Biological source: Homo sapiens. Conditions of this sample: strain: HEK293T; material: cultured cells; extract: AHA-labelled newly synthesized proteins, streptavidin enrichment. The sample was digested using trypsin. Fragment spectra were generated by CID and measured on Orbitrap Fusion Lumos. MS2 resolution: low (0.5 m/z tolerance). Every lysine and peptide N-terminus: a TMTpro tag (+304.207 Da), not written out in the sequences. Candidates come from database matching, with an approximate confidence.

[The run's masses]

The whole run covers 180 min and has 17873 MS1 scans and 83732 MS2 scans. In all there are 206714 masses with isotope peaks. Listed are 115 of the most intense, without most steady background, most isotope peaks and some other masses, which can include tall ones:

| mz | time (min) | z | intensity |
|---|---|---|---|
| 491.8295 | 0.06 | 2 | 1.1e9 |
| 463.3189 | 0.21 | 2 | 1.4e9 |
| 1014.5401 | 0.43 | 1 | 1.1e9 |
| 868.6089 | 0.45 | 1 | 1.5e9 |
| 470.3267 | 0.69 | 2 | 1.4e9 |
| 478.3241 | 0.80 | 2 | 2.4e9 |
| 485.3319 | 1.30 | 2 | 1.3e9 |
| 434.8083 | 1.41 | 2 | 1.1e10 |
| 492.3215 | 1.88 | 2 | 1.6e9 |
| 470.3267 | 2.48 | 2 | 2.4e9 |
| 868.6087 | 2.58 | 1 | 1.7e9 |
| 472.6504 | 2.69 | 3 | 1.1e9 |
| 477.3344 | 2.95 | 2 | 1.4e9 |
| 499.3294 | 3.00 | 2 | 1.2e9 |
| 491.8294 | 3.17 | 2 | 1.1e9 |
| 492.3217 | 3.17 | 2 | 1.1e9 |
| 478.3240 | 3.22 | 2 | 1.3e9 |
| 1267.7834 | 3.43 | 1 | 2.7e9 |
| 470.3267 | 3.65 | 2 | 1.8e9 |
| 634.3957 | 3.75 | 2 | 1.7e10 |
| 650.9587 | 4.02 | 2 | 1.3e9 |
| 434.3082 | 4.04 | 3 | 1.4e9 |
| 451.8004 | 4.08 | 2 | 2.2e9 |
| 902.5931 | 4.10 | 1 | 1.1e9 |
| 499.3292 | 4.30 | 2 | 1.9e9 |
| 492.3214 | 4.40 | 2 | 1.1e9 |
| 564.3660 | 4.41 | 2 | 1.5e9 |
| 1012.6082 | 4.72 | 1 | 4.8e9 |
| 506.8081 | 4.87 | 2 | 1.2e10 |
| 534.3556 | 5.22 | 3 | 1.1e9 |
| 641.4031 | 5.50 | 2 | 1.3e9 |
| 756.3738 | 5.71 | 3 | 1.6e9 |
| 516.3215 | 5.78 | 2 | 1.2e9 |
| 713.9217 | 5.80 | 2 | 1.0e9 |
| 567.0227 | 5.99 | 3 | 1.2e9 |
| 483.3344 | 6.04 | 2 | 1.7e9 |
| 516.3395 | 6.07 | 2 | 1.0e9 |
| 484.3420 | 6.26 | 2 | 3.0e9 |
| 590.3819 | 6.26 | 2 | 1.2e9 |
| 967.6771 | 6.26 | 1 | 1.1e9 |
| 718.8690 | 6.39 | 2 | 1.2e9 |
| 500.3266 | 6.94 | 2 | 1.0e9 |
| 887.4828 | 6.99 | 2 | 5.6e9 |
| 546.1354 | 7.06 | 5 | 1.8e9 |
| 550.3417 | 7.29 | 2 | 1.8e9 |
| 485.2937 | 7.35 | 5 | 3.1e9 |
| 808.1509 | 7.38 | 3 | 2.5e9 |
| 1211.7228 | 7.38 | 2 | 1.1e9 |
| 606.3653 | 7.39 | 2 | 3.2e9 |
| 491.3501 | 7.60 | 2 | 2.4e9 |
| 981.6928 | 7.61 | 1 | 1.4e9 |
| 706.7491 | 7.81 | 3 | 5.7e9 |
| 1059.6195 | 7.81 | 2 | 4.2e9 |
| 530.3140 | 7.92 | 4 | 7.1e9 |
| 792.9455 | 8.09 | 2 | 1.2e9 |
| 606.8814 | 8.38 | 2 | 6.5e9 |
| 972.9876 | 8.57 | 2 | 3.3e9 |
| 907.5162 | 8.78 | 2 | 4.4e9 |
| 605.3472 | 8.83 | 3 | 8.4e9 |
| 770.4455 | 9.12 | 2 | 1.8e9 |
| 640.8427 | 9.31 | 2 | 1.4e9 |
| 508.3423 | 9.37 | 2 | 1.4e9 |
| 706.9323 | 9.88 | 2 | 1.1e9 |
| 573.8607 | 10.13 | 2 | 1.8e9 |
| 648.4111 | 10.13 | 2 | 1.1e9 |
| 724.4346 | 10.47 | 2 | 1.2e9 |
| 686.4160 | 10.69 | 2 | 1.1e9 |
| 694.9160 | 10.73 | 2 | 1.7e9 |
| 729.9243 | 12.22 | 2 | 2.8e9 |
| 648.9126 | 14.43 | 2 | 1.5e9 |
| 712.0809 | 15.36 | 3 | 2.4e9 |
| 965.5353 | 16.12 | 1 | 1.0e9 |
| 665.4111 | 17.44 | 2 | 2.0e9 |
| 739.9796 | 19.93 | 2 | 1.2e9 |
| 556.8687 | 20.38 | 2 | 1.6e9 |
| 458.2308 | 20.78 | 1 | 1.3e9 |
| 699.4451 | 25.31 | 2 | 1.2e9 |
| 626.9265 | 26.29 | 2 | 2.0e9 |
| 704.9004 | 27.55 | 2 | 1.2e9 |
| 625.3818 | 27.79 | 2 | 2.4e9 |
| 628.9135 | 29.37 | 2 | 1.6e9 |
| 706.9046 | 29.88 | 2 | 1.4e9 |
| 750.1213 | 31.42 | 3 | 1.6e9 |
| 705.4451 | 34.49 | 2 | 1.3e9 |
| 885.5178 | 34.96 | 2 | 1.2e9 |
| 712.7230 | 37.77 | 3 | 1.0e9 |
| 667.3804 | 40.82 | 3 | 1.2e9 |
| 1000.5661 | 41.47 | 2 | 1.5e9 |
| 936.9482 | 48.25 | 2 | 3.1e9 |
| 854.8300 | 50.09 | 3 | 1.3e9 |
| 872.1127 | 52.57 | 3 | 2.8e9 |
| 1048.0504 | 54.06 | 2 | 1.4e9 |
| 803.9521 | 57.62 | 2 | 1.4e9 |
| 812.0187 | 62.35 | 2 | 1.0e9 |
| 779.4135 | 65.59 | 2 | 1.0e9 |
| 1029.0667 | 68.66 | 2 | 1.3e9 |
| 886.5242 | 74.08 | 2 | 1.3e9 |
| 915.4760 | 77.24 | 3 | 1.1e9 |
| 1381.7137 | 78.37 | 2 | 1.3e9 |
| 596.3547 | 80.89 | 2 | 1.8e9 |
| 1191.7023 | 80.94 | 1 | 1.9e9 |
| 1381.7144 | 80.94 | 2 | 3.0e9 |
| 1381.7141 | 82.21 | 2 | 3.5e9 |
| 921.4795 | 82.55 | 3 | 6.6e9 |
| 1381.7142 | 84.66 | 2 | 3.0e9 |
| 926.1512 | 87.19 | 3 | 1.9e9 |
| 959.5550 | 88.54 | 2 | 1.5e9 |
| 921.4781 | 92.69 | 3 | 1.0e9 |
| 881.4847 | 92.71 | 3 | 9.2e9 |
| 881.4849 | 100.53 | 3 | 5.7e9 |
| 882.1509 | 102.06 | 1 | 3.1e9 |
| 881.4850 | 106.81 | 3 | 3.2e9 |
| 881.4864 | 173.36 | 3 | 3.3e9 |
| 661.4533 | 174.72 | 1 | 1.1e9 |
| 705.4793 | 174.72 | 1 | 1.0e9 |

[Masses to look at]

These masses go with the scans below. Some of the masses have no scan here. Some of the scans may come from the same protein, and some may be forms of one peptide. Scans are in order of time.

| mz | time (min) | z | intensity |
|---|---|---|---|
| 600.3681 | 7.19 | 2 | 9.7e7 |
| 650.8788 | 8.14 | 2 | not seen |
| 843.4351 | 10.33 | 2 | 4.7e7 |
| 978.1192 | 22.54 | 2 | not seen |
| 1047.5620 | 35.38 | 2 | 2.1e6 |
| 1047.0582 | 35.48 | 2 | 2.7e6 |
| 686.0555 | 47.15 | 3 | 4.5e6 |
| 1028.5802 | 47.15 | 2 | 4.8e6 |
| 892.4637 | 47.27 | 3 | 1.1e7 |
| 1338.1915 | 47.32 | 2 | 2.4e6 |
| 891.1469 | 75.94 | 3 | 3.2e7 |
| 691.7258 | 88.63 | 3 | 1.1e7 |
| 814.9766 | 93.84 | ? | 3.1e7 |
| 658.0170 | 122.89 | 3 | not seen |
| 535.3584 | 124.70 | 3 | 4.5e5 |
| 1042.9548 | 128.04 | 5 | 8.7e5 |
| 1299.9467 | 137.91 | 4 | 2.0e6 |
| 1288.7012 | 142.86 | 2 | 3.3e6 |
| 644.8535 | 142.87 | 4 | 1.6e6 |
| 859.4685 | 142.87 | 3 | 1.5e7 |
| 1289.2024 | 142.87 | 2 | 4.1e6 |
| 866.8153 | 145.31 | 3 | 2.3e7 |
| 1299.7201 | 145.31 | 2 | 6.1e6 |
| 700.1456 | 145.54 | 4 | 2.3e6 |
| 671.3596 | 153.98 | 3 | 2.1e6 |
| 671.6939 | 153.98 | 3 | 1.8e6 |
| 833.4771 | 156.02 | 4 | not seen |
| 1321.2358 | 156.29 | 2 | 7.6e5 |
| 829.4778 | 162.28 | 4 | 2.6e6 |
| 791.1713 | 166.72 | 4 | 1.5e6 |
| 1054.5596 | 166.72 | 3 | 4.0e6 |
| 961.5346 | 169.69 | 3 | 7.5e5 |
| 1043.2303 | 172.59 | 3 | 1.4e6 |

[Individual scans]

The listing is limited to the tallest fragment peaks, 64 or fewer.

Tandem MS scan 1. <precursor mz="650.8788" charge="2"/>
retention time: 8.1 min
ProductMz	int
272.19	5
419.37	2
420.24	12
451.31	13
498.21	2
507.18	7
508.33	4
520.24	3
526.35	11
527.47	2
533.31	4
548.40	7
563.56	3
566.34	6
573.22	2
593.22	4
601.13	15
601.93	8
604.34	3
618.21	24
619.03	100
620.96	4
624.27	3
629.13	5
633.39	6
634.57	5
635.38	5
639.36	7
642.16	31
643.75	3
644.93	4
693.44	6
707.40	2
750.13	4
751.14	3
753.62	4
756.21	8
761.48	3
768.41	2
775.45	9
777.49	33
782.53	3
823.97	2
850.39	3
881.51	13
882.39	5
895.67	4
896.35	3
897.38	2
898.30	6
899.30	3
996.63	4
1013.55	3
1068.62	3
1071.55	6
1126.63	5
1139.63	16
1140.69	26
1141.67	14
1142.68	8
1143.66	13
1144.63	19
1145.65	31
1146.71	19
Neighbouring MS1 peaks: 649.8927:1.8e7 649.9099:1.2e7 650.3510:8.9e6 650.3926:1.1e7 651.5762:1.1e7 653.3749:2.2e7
Assignment: DILETHLR
Assignment confidence: 0.95
Competing matches: -
Protein: DNA-dependent protein kinase catalytic subunit (PRKDC, P78527)
Fragment annotation: 420.24 = b1; 526.35 = y4; 527.47 = y4 isotope; 533.31 = b2; 618.21 = a3; 642.16 = parent-H2O^2+; 768.41 = y6; 775.45 = b4; 881.51 = y7; 882.39 = y7 isotope; 1013.55 = b6; 1126.63 = b7

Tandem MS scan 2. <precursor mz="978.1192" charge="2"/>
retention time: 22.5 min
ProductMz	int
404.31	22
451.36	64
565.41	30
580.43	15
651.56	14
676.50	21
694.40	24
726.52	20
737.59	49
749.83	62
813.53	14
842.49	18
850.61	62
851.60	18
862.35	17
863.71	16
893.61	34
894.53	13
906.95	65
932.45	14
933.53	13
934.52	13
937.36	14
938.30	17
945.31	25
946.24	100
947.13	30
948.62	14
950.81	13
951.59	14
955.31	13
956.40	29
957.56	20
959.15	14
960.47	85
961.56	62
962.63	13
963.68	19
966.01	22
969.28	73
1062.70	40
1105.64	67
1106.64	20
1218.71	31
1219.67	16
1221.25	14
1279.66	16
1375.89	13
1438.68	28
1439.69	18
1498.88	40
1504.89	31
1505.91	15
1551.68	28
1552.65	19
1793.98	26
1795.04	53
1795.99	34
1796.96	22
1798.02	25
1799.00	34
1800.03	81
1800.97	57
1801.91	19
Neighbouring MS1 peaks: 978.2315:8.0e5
Assignment: KIPDTVLEK
Assignment confidence: 0.95
Competing matches: -
Protein: DNA-dependent protein kinase catalytic subunit (PRKDC, P78527)
Fragment annotation: 451.36 = y1; 580.43 = y2; 676.50 = y3-NH3; 737.59 = b1; 850.61 = b2; 851.60 = b2 isotope; 893.61 = y5; 894.53 = y5 isotope; 969.28 = parent-H2O^2+; 1062.70 = b4; 1105.64 = y7; 1106.64 = y7 isotope; 1218.71 = y8; 1219.67 = y8 isotope; 1375.89 = b7; 1504.89 = b8; 1505.91 = b8 isotope

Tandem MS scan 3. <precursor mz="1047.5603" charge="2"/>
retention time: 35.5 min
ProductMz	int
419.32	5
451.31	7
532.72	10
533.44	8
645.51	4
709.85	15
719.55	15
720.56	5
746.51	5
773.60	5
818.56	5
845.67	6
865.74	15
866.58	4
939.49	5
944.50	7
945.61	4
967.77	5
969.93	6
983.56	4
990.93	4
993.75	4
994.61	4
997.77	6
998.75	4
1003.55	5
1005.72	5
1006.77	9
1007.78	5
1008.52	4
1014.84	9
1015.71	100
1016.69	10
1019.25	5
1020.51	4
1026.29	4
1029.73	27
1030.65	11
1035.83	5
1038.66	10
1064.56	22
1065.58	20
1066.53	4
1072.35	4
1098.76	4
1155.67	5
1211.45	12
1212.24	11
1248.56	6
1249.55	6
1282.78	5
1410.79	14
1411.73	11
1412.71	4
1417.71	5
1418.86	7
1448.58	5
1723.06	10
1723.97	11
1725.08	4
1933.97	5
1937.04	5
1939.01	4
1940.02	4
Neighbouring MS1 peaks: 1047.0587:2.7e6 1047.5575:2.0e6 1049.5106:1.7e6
Assignment: NLLTVTSSDEM(+15.99)MK isolated at M+1
Assignment confidence: 0.65
Competing matches: NLLTVTSSDEMM(+15.99)K isolated at M+1, 0.35
Protein: DNA-dependent protein kinase catalytic subunit (PRKDC, P78527)
Fragment annotation, taking the likeliest candidate: 419.32 = b1; 451.31 = y1; 645.51 = b3; 746.51 = b4; 845.67 = b5; 1005.72 = a7; 1015.71 = b7-H2O; 1248.56 = y8; 1448.58 = y10

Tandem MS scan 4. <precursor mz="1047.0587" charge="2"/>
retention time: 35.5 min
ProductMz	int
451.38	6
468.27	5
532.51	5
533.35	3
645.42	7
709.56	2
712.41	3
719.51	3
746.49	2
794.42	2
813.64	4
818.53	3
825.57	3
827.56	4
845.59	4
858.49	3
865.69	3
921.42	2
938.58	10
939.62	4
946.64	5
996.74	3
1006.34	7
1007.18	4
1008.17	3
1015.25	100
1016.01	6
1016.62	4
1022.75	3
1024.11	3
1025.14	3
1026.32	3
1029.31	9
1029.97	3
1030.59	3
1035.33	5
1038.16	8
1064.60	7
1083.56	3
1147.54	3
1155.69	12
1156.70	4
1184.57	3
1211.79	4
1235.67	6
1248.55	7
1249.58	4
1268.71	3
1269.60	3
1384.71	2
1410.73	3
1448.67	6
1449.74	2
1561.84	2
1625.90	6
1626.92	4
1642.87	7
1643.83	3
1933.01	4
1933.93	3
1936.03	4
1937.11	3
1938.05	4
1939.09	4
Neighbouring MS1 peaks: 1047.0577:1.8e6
Assignment: NLLTVTSSDEM(+15.99)MK
Assignment confidence: 0.60
Competing matches: NLLTVTSSDEMM(+15.99)K, 0.40
Protein: DNA-dependent protein kinase catalytic subunit (PRKDC, P78527)
Fragment annotation, taking the likeliest candidate: 451.38 = y1; 645.42 = b3; 712.41 = y3-NH3; 746.49 = b4; 827.56 = b5-H2O; 845.59 = b5; 858.49 = y4; 946.64 = b6; 1016.62 = b7-NH3; 1038.16 = parent-H2O^2+; 1147.54 = y7; 1235.67 = b9; 1248.55 = y8; 1249.58 = y8 isotope; 1448.67 = y10; 1449.74 = y10 isotope; 1561.84 = y11; 1625.90 = b12-NH3; 1626.92 = b12-NH3 isotope; 1642.87 = b12; 1643.83 = b12 isotope

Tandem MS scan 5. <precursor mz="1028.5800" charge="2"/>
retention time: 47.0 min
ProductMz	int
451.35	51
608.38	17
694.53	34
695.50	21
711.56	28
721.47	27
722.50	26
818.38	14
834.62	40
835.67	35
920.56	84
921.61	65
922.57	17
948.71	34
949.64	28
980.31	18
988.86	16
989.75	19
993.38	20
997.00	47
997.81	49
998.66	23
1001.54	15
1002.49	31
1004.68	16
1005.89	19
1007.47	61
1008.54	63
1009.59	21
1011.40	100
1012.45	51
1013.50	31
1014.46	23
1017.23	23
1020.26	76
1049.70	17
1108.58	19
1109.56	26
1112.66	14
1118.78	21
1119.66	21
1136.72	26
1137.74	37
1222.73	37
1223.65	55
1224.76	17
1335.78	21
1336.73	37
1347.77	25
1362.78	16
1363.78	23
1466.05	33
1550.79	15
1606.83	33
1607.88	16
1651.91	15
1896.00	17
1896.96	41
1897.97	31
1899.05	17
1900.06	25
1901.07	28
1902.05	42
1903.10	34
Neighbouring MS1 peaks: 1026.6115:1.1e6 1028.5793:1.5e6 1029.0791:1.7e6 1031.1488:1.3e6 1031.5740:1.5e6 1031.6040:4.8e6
Assignment: TTTLLNTSPEGWK
Assignment confidence: 0.99
Competing matches: -
Protein: DNA-dependent protein kinase catalytic subunit (PRKDC, P78527)
Fragment annotation: 451.35 = y1; 608.38 = b3; 694.53 = y3; 721.47 = b4; 834.62 = b5; 920.56 = y5; 948.71 = b6; 1007.47 = y6; 1049.70 = b7; 1108.58 = y7; 1118.78 = b8-H2O; 1119.66 = b8-NH3; 1136.72 = b8; 1222.73 = y8; 1335.78 = y9; 1362.78 = b10

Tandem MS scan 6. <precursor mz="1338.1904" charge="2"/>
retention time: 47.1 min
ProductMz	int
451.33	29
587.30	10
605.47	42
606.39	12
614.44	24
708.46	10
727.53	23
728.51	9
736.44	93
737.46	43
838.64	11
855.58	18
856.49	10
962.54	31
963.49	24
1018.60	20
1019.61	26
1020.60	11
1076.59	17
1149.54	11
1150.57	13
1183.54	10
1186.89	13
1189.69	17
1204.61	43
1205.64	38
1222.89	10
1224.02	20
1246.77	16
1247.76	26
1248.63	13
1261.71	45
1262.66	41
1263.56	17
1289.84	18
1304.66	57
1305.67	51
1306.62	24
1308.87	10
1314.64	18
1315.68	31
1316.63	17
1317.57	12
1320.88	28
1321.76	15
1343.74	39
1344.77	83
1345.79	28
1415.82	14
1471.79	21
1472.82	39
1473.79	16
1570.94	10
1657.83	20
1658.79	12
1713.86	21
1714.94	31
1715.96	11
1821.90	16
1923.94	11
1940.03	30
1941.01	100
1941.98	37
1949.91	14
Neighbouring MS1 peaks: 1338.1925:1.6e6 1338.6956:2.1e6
Assignment: ATQMPEGGQGAPPMYQLYK
Assignment confidence: 0.99
Competing matches: -
Protein: DNA-dependent protein kinase catalytic subunit (PRKDC, P78527)
Fragment annotation: 451.33 = y1; 587.30 = b3-H2O; 605.47 = b3; 606.39 = b3 isotope; 614.44 = y2; 708.46 = a4; 727.53 = y3; 728.51 = y3 isotope; 736.44 = b4; 737.46 = b4 isotope; 838.64 = y4-NH3; 855.58 = y4; 856.49 = y4 isotope; 962.54 = b6; 963.49 = b6 isotope; 1018.60 = y5; 1019.61 = b7; 1020.60 = b7 isotope; 1076.59 = b8; 1149.54 = y6; 1150.57 = y18^2+; 1204.61 = b9; 1205.64 = b9 isotope; 1246.77 = y7; 1261.71 = b10; 1262.66 = b10 isotope; 1314.64 = b11-H2O; 1315.68 = b11-NH3; 1316.63 = b11-NH3 isotope; 1343.74 = y8; 1471.79 = y10; 1657.83 = b14; 1658.79 = b14 isotope; 1713.86 = y13; 1940.03 = y15

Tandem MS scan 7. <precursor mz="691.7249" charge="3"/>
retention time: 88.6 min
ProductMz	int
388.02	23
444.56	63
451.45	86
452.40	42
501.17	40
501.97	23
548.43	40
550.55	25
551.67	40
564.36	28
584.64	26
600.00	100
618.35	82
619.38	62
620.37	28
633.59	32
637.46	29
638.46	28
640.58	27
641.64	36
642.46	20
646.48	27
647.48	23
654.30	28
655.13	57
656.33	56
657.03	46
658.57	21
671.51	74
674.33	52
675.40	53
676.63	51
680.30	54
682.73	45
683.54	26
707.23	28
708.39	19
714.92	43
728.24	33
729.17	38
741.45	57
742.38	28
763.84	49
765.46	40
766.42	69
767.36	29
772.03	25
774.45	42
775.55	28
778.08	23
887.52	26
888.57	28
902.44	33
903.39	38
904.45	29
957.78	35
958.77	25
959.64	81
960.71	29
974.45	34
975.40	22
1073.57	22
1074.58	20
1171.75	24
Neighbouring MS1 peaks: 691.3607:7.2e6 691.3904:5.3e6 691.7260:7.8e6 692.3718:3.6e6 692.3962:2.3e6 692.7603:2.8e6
Assignment: VLEQLIVAHFPMQ(+0.98)SR
Assignment confidence: 0.50
Competing matches: VLEQLIVAHFPMQSR isolated at M+1, 0.30; VLEQLIVAHFPMQSR(+0.98), 0.05; something else, 0.15
Protein: DNA-dependent protein kinase catalytic subunit (PRKDC, P78527)
Fragment annotation, taking the likeliest candidate: 550.55 = b7^2+; 618.35 = a3; 646.48 = b3; 728.24 = b10^2+; 766.42 = y6; 767.36 = y6 isotope; 774.45 = b4; 887.52 = b5; 903.39 = y7; 974.45 = y8; 975.40 = y8 isotope; 1073.57 = y9

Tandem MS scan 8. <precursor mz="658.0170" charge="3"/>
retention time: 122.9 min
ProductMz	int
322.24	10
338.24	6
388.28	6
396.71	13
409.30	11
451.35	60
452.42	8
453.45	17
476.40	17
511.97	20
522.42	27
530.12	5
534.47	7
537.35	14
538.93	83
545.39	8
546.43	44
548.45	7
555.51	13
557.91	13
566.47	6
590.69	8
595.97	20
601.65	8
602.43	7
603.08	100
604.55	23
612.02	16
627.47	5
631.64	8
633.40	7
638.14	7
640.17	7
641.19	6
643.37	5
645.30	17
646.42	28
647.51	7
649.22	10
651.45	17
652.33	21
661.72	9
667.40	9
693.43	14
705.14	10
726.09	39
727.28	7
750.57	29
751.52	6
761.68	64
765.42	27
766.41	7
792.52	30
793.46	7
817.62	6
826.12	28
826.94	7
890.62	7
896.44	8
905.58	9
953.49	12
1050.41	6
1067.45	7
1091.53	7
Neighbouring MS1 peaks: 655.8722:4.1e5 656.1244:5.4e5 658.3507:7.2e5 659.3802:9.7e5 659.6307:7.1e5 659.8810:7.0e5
Assignment: MVSAVLNGMLDQSFR
Assignment confidence: 0.99
Competing matches: -
Protein: DNA-dependent protein kinase catalytic subunit (PRKDC, P78527)
Fragment annotation: 322.24 = y2; 409.30 = y3; 453.45 = b6^2+; 534.47 = y9^2+; 537.35 = y4; 538.93 = b8^2+; 590.69 = y10^2+; 604.55 = b9^2+; 652.33 = y5; 693.43 = b4; 765.42 = y6; 766.41 = y6 isotope; 792.52 = b5; 793.46 = b5 isotope; 826.12 = b13^2+; 890.62 = b14-H2O^2+; 896.44 = y7; 905.58 = b6; 953.49 = y8; 1067.45 = y9

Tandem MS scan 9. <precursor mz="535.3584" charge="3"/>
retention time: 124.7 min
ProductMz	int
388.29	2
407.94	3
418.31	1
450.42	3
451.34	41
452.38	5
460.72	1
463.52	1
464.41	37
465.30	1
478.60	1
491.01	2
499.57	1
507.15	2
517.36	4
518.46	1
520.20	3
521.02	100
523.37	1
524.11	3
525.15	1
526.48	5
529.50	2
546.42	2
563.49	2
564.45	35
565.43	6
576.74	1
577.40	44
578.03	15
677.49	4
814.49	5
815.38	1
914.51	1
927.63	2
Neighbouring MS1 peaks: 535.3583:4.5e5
Assignment: IPALDLLIK
Assignment confidence: 0.99
Competing matches: -
Protein: DNA-dependent protein kinase catalytic subunit (PRKDC, P78527)
Fragment annotation: 407.94 = b5^2+; 451.34 = y1; 452.38 = y1 isotope; 464.41 = b6^2+; 521.02 = b7^2+; 529.50 = parent-H2O^3+; 564.45 = y2; 565.43 = y2 isotope; 577.40 = b8^2+; 677.49 = y3; 814.49 = b5; 815.38 = b5 isotope; 927.63 = b6

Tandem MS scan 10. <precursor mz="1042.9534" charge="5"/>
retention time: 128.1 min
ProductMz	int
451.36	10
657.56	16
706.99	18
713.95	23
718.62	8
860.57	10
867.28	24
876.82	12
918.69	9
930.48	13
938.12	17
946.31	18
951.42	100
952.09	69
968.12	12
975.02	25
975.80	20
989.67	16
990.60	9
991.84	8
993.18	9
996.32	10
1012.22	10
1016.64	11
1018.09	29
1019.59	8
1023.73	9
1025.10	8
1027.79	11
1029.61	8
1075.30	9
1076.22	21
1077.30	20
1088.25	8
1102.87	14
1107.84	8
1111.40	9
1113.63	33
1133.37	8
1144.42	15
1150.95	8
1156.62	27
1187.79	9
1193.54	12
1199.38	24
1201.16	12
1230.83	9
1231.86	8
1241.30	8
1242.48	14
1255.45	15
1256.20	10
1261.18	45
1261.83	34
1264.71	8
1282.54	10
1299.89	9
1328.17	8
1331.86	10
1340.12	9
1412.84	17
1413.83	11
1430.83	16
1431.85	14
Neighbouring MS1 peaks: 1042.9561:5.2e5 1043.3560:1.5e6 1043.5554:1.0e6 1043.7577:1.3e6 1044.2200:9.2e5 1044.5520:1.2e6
Assignment: LDLTLEIQTVGEQENGDEAPGVWM(+15.99)IPTSDPAANLHPAKPK
Assignment confidence: 0.98
Competing matches: -
Protein: DNA-dependent protein kinase catalytic subunit (PRKDC, P78527)
Fragment annotation: 451.36 = y1; 860.57 = b5; 876.82 = y11^2+; 951.42 = y21^3+; 989.67 = b6; 990.60 = b6 isotope; 1018.09 = y23^3+; 1102.87 = b7; 1113.63 = y26^3+; 1133.37 = y16^2+; 1156.62 = y27^3+; 1230.83 = b8; 1231.86 = b8 isotope; 1261.18 = y30^3+; 1299.89 = y18^2+; 1331.86 = b9; 1412.84 = b10-H2O; 1413.83 = b10-H2O isotope; 1430.83 = b10; 1431.85 = b10 isotope

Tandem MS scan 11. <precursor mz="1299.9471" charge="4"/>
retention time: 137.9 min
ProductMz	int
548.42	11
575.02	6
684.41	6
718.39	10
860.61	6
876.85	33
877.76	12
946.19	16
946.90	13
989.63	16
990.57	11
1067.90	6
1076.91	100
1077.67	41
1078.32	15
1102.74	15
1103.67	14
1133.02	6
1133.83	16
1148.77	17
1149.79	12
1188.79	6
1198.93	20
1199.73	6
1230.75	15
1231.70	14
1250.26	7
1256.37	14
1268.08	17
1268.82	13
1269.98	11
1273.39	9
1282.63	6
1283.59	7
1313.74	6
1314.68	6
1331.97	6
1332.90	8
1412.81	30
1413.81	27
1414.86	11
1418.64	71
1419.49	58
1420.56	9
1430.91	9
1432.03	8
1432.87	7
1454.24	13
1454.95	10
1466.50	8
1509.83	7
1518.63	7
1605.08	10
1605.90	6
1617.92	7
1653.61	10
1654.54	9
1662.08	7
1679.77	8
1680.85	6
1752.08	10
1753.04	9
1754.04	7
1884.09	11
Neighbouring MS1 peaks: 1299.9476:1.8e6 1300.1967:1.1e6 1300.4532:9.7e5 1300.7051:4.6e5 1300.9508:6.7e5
Assignment: LDLTLEIQTVGEQENGDEAPGVWMIPTSDPAAN(+0.98)LHPAKPK isolated at M+1
Assignment confidence: 0.45
Competing matches: LDLTLEIQTVGEQENGDEAPGVWMIPTSDPAANLHPAKPK isolated at M+2, 0.20; LDLTLEIQTVGEQEN(+0.98)GDEAPGVWMIPTSDPAANLHPAKPK isolated at M+1, 0.20
Protein: DNA-dependent protein kinase catalytic subunit (PRKDC, P78527)
Fragment annotation, taking the likeliest candidate: 548.42 = y2; 575.02 = y5^2+; 860.61 = b5; 876.85 = y11^2+; 989.63 = b6; 990.57 = b6 isotope; 1076.91 = y15^2+; 1102.74 = b7; 1133.83 = y16^2+; 1148.77 = y5; 1149.79 = y5 isotope; 1230.75 = b8; 1231.70 = b8 isotope; 1256.37 = y30^3+; 1268.82 = y6-NH3; 1269.98 = y6-NH3 isotope; 1313.74 = b9-H2O; 1314.68 = b9-NH3; 1331.97 = b9; 1412.81 = b10-H2O; 1413.81 = b10-H2O isotope; 1418.64 = y21^2+; 1430.91 = b10; 1432.03 = b10 isotope; 1454.24 = y22^2+; 1509.83 = y23-H2O^2+; 1605.08 = y25^2+; 1662.08 = y26^2+

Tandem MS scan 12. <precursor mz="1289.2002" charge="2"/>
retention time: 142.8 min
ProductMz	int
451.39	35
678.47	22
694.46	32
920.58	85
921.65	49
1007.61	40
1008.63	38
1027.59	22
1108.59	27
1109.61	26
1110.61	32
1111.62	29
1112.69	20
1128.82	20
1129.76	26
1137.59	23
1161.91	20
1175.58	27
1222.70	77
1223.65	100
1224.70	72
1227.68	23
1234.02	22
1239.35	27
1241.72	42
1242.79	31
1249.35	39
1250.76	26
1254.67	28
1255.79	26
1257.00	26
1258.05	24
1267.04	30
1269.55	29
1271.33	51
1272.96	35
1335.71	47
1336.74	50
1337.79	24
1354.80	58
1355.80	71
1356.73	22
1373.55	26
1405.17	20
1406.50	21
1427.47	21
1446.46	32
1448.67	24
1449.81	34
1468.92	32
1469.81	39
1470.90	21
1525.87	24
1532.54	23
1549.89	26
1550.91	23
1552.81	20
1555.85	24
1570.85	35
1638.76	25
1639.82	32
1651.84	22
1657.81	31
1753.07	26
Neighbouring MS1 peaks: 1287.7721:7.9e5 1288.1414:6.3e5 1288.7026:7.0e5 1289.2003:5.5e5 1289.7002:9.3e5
Relative to scan 5, this peptide measures about 521.24 Da heavier. Shared peaks include scan 5's y1, y3, y5, y6 and y7. Moved by the same mass: that scan's b6 to 1469.81 (b10 here), b7 to 1570.85 (b11 here), b8 to 1657.81 (b12 here).
Assignment: IMEFTTTLLN(+0.98)TSPEGWK
Assignment confidence: 0.75
Competing matches: IMEFTTTLLNTSPEGWK isolated at M+1, 0.10
Protein: DNA-dependent protein kinase catalytic subunit (PRKDC, P78527)
Fragment annotation, taking the likeliest candidate: 451.39 = y1; 678.47 = b3; 694.46 = y3; 920.58 = y5; 921.65 = y5 isotope; 1007.61 = y6; 1027.59 = b6; 1108.59 = y7; 1110.61 = b7-H2O; 1128.82 = b7; 1223.65 = y8; 1224.70 = y8 isotope; 1241.72 = b8; 1242.79 = b8 isotope; 1336.74 = y9; 1337.79 = y9 isotope; 1354.80 = b9; 1449.81 = y10; 1469.81 = b10; 1470.90 = b10 isotope; 1550.91 = y11; 1552.81 = b11-H2O; 1570.85 = b11; 1651.84 = y12; 1657.81 = b12; 1753.07 = y13

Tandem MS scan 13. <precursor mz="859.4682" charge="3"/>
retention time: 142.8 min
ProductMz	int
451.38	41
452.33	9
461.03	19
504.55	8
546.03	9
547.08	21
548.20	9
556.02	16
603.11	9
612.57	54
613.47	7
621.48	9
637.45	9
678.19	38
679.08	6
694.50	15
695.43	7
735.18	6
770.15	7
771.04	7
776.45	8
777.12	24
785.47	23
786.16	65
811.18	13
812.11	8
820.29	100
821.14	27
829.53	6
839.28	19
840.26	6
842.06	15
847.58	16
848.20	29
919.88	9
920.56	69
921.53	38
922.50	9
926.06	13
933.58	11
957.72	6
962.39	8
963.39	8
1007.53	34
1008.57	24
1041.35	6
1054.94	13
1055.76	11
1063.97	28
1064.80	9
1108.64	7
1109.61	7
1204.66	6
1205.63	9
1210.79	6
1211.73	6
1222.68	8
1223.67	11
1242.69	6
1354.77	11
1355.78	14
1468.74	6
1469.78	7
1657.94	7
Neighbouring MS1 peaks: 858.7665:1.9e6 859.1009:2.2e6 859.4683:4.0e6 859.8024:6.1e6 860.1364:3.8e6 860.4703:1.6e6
Against scan 5, the neutral mass is about 520.24 Da heavier. Shared peaks include scan 5's y1, y3, y5, y6, y7 and y8. Shifted by that mass: that scan's b5 to 1354.77 (b9 here), b6 to 1468.74 (b10 here).
Assignment: IMEFTTTLLNTSPEGWK
Assignment confidence: 0.99
Competing matches: -
Protein: DNA-dependent protein kinase catalytic subunit (PRKDC, P78527)
Fragment annotation: 451.38 = y1; 452.33 = y1 isotope; 461.03 = y5^2+; 504.55 = y6^2+; 621.48 = b8^2+; 637.45 = y2; 678.19 = b9^2+; 694.50 = y3; 695.43 = y3 isotope; 735.18 = b10^2+; 776.45 = b11-H2O^2+; 785.47 = b11^2+; 820.29 = b12-H2O^2+; 920.56 = y5; 921.53 = y5 isotope; 1007.53 = y6; 1008.57 = y6 isotope; 1063.97 = b16^2+; 1108.64 = y7; 1204.66 = y8-H2O; 1205.63 = y8-NH3; 1222.68 = y8; 1223.67 = b8-H2O; 1354.77 = b9; 1468.74 = b10; 1469.78 = b10 isotope

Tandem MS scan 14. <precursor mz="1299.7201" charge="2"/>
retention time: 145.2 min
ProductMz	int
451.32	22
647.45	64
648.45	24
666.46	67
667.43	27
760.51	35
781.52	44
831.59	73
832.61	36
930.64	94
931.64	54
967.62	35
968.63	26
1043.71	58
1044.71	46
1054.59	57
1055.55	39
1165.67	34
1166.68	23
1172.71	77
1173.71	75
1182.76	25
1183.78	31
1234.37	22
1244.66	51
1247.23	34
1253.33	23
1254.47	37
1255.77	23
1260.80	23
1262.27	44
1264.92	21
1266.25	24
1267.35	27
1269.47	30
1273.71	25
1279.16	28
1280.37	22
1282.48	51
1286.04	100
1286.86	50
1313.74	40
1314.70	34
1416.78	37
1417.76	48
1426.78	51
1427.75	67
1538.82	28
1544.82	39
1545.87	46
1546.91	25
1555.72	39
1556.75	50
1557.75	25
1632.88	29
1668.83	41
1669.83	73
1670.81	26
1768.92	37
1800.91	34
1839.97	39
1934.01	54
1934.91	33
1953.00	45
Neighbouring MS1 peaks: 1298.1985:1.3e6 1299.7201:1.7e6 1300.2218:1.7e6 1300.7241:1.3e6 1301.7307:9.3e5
Assignment: NLDLAVLELMQSSVDNTK
Assignment confidence: 0.99
Competing matches: -
Protein: DNA-dependent protein kinase catalytic subunit (PRKDC, P78527)
Fragment annotation: 451.32 = y1; 647.45 = b3; 666.46 = y3; 667.43 = y3 isotope; 760.51 = b4; 781.52 = y4; 831.59 = b5; 832.61 = b5 isotope; 930.64 = b6; 931.64 = b6 isotope; 967.62 = y6; 968.63 = y6 isotope; 1043.71 = b7; 1044.71 = b7 isotope; 1054.59 = y7; 1055.55 = y7 isotope; 1172.71 = b8; 1182.76 = y8; 1313.74 = y9; 1314.70 = y9 isotope; 1416.78 = b10; 1426.78 = y10; 1538.82 = y11-NH3; 1544.82 = b11; 1545.87 = b11 isotope; 1555.72 = y11; 1668.83 = y12

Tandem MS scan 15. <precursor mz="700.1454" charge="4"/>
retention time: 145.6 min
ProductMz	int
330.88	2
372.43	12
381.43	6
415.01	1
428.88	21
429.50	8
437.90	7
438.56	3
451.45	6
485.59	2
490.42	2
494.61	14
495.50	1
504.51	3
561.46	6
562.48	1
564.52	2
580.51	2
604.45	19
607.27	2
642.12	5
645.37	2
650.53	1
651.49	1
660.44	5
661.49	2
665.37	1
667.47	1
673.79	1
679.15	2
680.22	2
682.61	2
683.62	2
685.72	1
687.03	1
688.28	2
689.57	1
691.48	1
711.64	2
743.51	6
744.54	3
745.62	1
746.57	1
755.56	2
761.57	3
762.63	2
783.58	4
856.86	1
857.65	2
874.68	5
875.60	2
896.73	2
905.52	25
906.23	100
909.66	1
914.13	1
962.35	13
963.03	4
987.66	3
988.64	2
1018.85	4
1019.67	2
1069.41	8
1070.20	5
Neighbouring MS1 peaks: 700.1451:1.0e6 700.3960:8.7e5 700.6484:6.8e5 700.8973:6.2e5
Assignment: GQAVTLLPFFTSLTGGSLEELRR isolated at M+1
Assignment confidence: 0.90
Competing matches: -
Protein: DNA-dependent protein kinase catalytic subunit (PRKDC, P78527)
Fragment annotation: 490.42 = b2; 494.61 = b7^2+; 561.46 = b3; 562.48 = b3 isotope; 604.45 = y16^3+; 660.44 = b4; 661.49 = b4 isotope; 743.51 = b5-H2O; 761.57 = b5; 783.58 = y14^2+; 874.68 = b6; 875.60 = b6 isotope; 905.52 = y16^2+; 962.35 = y17^2+; 987.66 = b7; 988.64 = b7 isotope; 1018.85 = y18^2+; 1069.41 = y19^2+

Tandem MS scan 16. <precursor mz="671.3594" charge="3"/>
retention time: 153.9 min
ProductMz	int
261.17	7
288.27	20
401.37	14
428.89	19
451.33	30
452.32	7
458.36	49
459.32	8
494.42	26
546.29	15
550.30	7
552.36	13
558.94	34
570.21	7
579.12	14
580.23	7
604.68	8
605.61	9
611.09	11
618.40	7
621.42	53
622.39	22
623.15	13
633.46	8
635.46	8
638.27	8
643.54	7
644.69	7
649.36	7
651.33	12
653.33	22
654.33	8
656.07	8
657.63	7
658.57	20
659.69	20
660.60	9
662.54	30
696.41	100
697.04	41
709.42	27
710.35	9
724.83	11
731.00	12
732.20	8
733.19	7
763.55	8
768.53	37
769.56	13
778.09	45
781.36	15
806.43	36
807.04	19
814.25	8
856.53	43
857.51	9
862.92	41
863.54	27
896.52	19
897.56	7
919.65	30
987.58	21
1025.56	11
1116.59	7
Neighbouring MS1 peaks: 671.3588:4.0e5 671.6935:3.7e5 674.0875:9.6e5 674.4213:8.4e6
Assignment: LQYFMEQFYGIIR
Assignment confidence: 0.99
Competing matches: -
Protein: DNA-dependent protein kinase catalytic subunit (PRKDC, P78527)
Fragment annotation: 288.27 = y2; 401.37 = y3; 428.89 = b4^2+; 458.36 = y4; 459.32 = y4 isotope; 494.42 = b5^2+; 546.29 = b2; 558.94 = b6^2+; 579.12 = y9^2+; 621.42 = y5; 622.39 = y5 isotope; 643.54 = y10-H2O^2+; 696.41 = b8^2+; 709.42 = b3; 710.35 = b3 isotope; 768.53 = y6; 769.56 = y6 isotope; 778.09 = b9^2+; 806.43 = b10^2+; 856.53 = b4; 857.51 = b4 isotope; 862.92 = b11^2+; 896.52 = y7; 897.56 = y7 isotope; 919.65 = b12^2+; 987.58 = b5; 1025.56 = y8; 1116.59 = b6

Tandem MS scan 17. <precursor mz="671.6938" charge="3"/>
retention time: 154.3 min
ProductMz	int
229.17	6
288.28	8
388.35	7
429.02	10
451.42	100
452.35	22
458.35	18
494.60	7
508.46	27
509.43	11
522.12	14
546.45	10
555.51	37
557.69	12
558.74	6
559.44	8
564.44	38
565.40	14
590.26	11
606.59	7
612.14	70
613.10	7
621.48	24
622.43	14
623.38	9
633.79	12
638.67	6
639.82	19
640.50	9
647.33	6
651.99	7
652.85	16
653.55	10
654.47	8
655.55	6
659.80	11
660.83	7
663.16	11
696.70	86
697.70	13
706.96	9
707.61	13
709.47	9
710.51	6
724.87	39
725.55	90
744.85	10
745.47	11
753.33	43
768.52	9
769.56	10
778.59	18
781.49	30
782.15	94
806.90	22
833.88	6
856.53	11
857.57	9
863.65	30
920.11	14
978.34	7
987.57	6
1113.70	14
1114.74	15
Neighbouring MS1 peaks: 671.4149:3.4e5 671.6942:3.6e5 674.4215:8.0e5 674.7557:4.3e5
Compared with scan 16, the neutral mass is about 1.00 Da heavier. Shared peaks include scan 16's b5, b8^2+, b10^2+, b12^2+, y2, y4, y5 and y6.
Assignment: LQYFMEQ(+0.98)FYGIIR
Assignment confidence: 0.75
Competing matches: LQYFMEQFYGIIR isolated at M+1, 0.05; something else, 0.20
Protein: DNA-dependent protein kinase catalytic subunit (PRKDC, P78527)
Fragment annotation, taking the likeliest candidate: 288.28 = y2; 458.35 = y4; 546.45 = b2; 621.48 = y5; 652.85 = y10^2+; 696.70 = b8^2+; 709.47 = b3; 725.55 = y11-H2O^2+; 768.52 = y6; 769.56 = b9-H2O^2+; 778.59 = b9^2+; 806.90 = b10^2+; 856.53 = b4; 863.65 = b11^2+; 920.11 = b12^2+; 987.57 = b5

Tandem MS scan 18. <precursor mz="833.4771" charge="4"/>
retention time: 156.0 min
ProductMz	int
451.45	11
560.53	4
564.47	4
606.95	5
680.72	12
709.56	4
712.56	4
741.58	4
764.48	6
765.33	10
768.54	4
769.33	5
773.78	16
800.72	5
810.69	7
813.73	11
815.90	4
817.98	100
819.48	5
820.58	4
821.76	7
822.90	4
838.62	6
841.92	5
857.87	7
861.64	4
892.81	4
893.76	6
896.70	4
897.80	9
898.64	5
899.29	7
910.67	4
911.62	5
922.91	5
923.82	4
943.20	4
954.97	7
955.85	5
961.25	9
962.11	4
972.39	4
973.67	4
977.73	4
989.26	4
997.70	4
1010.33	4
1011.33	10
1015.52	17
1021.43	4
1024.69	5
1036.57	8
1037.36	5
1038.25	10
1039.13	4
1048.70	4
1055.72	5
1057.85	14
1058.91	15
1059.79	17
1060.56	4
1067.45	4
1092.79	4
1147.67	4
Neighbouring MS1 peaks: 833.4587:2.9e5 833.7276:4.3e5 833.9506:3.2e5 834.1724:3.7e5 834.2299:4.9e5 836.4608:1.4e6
Assignment: QLYEPLVM(+15.99)QLIHWFTNNKK
Assignment confidence: 0.99
Competing matches: -
Protein: DNA-dependent protein kinase catalytic subunit (PRKDC, P78527)
Fragment annotation: 451.45 = y1; 680.72 = y6^2+; 709.56 = b3; 773.78 = y7^2+; 997.70 = y3; 1048.70 = b6; 1147.67 = b7

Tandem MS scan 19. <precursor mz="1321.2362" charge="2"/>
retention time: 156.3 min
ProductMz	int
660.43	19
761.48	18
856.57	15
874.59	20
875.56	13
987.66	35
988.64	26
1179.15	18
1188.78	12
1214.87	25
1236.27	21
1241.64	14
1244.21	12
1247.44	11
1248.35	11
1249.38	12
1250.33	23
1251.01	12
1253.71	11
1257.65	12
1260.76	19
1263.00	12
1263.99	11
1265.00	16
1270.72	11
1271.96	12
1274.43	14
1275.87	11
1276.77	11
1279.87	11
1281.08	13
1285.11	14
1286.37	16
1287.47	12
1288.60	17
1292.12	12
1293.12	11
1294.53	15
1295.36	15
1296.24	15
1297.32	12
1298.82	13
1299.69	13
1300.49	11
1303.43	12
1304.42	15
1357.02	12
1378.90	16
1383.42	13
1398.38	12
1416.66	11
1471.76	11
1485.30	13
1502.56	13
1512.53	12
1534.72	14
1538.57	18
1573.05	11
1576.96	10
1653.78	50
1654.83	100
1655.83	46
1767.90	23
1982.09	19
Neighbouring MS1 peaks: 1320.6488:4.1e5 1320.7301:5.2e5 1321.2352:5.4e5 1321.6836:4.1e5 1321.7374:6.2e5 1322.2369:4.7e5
Assignment: GQAVTLLPFFTSLTGGSLEELR isolated at M+1
Assignment confidence: 0.75
Competing matches: something else, 0.25
Protein: DNA-dependent protein kinase catalytic subunit (PRKDC, P78527), if the peptide is right
Fragment annotation: 660.43 = b4; 761.48 = b5; 856.57 = b6-H2O; 874.59 = b6; 875.56 = b6 isotope; 987.66 = b7; 988.64 = b7 isotope; 1378.90 = b10; 1653.78 = y15; 1982.09 = b17

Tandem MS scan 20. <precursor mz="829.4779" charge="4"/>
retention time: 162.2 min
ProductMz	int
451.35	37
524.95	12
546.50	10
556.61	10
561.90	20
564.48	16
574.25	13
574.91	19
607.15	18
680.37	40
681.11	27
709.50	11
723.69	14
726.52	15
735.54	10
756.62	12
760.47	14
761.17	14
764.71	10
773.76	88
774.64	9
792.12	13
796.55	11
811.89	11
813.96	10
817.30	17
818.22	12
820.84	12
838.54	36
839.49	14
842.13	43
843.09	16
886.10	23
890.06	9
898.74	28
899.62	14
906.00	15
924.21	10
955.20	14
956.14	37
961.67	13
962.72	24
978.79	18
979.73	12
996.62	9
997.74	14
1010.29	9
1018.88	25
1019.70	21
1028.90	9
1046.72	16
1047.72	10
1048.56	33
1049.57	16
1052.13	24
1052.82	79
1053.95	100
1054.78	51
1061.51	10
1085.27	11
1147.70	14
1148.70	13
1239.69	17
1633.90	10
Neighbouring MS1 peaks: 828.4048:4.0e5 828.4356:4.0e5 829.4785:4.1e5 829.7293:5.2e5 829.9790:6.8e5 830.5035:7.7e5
Relative to scan 18, this peptide measures about 16.00 Da lighter. The peaks in common include that scan's b3, b6, b7, y1, y3 and y7^2+.
Assignment: QLYEPLVMQLIHWFTNNKK
Assignment confidence: 0.99
Competing matches: -
Protein: DNA-dependent protein kinase catalytic subunit (PRKDC, P78527)
Fragment annotation: 451.35 = y1; 546.50 = b2; 556.61 = y4^2+; 607.15 = y5^2+; 709.50 = b3; 723.69 = y12^3+; 756.62 = y13^3+; 760.47 = b10^2+; 773.76 = y7^2+; 817.30 = b11^2+; 838.54 = b4; 839.49 = b4 isotope; 842.13 = y8^2+; 898.74 = y9^2+; 924.21 = y17^3+; 955.20 = y10^2+; 978.79 = b13^2+; 997.74 = y3; 1010.29 = y11-H2O^2+; 1048.56 = b6; 1049.57 = b6 isotope; 1052.13 = b14^2+; 1147.70 = b7; 1239.69 = y15^2+

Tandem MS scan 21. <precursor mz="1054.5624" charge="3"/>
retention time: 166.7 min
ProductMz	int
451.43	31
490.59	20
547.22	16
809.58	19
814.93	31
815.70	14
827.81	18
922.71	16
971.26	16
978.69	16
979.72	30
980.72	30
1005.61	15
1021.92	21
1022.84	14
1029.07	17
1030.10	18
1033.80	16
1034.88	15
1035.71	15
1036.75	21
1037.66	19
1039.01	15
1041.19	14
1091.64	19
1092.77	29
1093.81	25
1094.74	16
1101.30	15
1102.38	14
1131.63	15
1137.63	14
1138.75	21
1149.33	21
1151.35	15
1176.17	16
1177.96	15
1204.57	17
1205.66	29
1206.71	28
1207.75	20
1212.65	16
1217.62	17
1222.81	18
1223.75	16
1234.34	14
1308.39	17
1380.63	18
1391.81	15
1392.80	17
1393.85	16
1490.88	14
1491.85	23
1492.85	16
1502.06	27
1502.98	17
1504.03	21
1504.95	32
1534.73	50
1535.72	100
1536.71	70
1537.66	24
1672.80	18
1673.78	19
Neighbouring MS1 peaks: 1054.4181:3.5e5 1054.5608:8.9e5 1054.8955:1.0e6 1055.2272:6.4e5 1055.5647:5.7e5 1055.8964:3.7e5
Assignment: VYELLGLLGEVHPSEMINNAENLFR
Assignment confidence: 0.90
Competing matches: -
Protein: DNA-dependent protein kinase catalytic subunit (PRKDC, P78527)
Fragment annotation: 809.58 = b4; 814.93 = b12^2+; 922.71 = b5; 971.26 = b15^2+; 979.72 = b6; 1036.75 = b16^2+; 1092.77 = b7; 1093.81 = b7 isotope; 1204.57 = y10-NH3; 1205.66 = b8; 1391.81 = b10; 1490.88 = b11; 1534.73 = y13

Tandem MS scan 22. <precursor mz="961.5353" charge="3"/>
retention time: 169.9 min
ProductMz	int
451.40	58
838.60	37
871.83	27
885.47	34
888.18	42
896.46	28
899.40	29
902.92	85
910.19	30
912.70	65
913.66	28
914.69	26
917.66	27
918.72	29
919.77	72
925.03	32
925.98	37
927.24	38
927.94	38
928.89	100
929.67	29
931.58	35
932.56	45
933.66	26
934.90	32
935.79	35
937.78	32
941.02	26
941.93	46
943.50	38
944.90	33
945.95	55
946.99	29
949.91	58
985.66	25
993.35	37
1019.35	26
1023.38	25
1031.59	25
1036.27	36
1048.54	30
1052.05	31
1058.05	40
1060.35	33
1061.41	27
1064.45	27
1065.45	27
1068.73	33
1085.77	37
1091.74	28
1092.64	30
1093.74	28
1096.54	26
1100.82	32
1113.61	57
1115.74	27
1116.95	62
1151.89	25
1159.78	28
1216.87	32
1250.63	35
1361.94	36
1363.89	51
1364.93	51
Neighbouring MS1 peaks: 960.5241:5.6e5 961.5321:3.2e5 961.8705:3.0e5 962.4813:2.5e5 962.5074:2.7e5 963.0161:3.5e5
Against scan 20, this peptide measures about 432.30 Da lighter. Shared peaks include that scan's b4, b6, b14^2+ and y1. Shifted by that mass, divided by the ion's charge: scan 20's y15^2+ to 1023.38 (y14^2+ here).
Assignment: QLYEPLVMQLIHWFTNNK
Assignment confidence: 0.99
Competing matches: -
Protein: DNA-dependent protein kinase catalytic subunit (PRKDC, P78527)
Fragment annotation: 451.40 = y1; 838.60 = b4; 885.47 = b12^2+; 917.66 = b5-H2O; 935.79 = b5; 1023.38 = y14^2+; 1031.59 = b6-NH3; 1048.54 = b6; 1052.05 = b14^2+; 1113.61 = y6; 1159.78 = b16^2+; 1216.87 = b17^2+; 1250.63 = y7; 1363.89 = y8; 1364.93 = y8 isotope

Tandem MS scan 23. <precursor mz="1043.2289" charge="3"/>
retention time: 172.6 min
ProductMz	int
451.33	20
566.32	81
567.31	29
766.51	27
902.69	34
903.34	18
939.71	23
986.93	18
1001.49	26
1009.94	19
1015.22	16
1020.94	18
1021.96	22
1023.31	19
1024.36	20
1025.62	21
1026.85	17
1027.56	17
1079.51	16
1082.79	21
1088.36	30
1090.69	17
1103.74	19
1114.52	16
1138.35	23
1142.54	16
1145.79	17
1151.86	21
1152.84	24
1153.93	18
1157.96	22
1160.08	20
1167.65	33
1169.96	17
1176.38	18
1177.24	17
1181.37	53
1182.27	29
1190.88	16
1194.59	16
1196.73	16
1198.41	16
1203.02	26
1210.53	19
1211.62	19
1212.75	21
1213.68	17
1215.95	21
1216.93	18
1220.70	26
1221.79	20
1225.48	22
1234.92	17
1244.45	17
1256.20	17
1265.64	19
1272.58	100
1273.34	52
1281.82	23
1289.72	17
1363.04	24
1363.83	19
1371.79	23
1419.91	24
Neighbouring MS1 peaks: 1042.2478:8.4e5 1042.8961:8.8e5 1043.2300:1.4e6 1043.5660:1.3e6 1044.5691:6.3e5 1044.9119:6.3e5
Assignment: LGLSYTPLAEVGLNALEEWSIYIDR isolated at M+1
Assignment confidence: 0.50
Competing matches: LGLSYTPLAEVGLN(+0.98)ALEEWSIYIDR, 0.05; something else, 0.45
Protein: DNA-dependent protein kinase catalytic subunit (PRKDC, P78527), if the peptide is right
Fragment annotation, taking the likeliest candidate: 566.32 = y4; 567.31 = y4 isotope; 766.51 = y6; 902.69 = b15^2+; 939.71 = b6; 1088.36 = b18^2+; 1181.37 = b19^2+; 1210.53 = y9; 1220.70 = b9; 1221.79 = b9 isotope; 1272.58 = b21-H2O^2+; 1363.04 = b22^2+

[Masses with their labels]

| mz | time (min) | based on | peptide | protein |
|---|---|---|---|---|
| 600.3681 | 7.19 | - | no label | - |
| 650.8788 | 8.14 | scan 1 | DILETHLR | PRKDC |
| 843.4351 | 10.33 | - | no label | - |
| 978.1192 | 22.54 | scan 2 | KIPDTVLEK | PRKDC |
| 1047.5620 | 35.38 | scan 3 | NLLTVTSSDEM(+15.99)MK isolated at M+1 (site uncertain) | PRKDC |
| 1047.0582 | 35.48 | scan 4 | NLLTVTSSDEM(+15.99)MK (site uncertain) | PRKDC |
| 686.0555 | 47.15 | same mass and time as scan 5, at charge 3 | TTTLLNTSPEGWK | PRKDC |
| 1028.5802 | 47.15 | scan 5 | TTTLLNTSPEGWK | PRKDC |
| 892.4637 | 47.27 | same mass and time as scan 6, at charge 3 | ATQMPEGGQGAPPMYQLYK | PRKDC |
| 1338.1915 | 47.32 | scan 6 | ATQMPEGGQGAPPMYQLYK | PRKDC |
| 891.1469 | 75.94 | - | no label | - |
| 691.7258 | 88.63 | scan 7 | VLEQLIVAHFPMQ(+0.98)SR (modification uncertain) | PRKDC |
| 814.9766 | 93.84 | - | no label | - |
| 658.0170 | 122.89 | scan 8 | MVSAVLNGMLDQSFR | PRKDC |
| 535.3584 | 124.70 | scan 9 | IPALDLLIK | PRKDC |
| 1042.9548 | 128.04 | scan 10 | LDLTLEIQTVGEQENGDEAPGVWM(+15.99)IPTSDPAANLHPAKPK | PRKDC |
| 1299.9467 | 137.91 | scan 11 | LDLTLEIQTVGEQENGDEAPGVWMIPTSDPAAN(+0.98)LHPAKPK isolated at M+1 (uncertain) | PRKDC |
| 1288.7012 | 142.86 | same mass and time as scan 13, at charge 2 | IMEFTTTLLNTSPEGWK | PRKDC |
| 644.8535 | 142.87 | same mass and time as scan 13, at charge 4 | IMEFTTTLLNTSPEGWK | PRKDC |
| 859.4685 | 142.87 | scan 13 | IMEFTTTLLNTSPEGWK | PRKDC |
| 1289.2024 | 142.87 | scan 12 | IMEFTTTLLN(+0.98)TSPEGWK (uncertain) | PRKDC |
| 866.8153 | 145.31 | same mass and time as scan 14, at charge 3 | NLDLAVLELMQSSVDNTK | PRKDC |
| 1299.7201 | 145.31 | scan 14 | NLDLAVLELMQSSVDNTK | PRKDC |
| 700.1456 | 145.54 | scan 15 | GQAVTLLPFFTSLTGGSLEELRR isolated at M+1 | PRKDC |
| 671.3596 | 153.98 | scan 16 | LQYFMEQFYGIIR | PRKDC |
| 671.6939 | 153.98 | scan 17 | LQYFMEQ(+0.98)FYGIIR (uncertain) | PRKDC |
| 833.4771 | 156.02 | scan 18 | QLYEPLVM(+15.99)QLIHWFTNNKK | PRKDC |
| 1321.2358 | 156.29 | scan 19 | GQAVTLLPFFTSLTGGSLEELR isolated at M+1 (uncertain) | PRKDC, if the peptide is right |
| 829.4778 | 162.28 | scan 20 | QLYEPLVMQLIHWFTNNKK | PRKDC |
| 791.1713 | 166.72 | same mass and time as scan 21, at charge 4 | VYELLGLLGEVHPSEMINNAENLFR | PRKDC |
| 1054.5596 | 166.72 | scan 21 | VYELLGLLGEVHPSEMINNAENLFR | PRKDC |
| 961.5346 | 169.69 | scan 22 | QLYEPLVMQLIHWFTNNK | PRKDC |
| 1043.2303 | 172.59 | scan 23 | LGLSYTPLAEVGLNALEEWSIYIDR isolated at M+1 (uncertain) | PRKDC, if the peptide is right |

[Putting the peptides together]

- Scans 1, 2, 3, 4, 5, 6, 7, 8, 9, 10, 11, 12, 13, 14, 15, 16, 17, 18, 20, 21 and 22: 16 peptides of DNA-dependent protein kinase catalytic subunit (PRKDC, P78527). These scans cover residues 125-133, 165-198, 338-350, 579-618, 869-881, 945-963, 982-1000, 1341-1357, 1413-1420, 1574-1606 and 1690-1727 of its 4128 residues. Scans 19 and 23 may belong here too.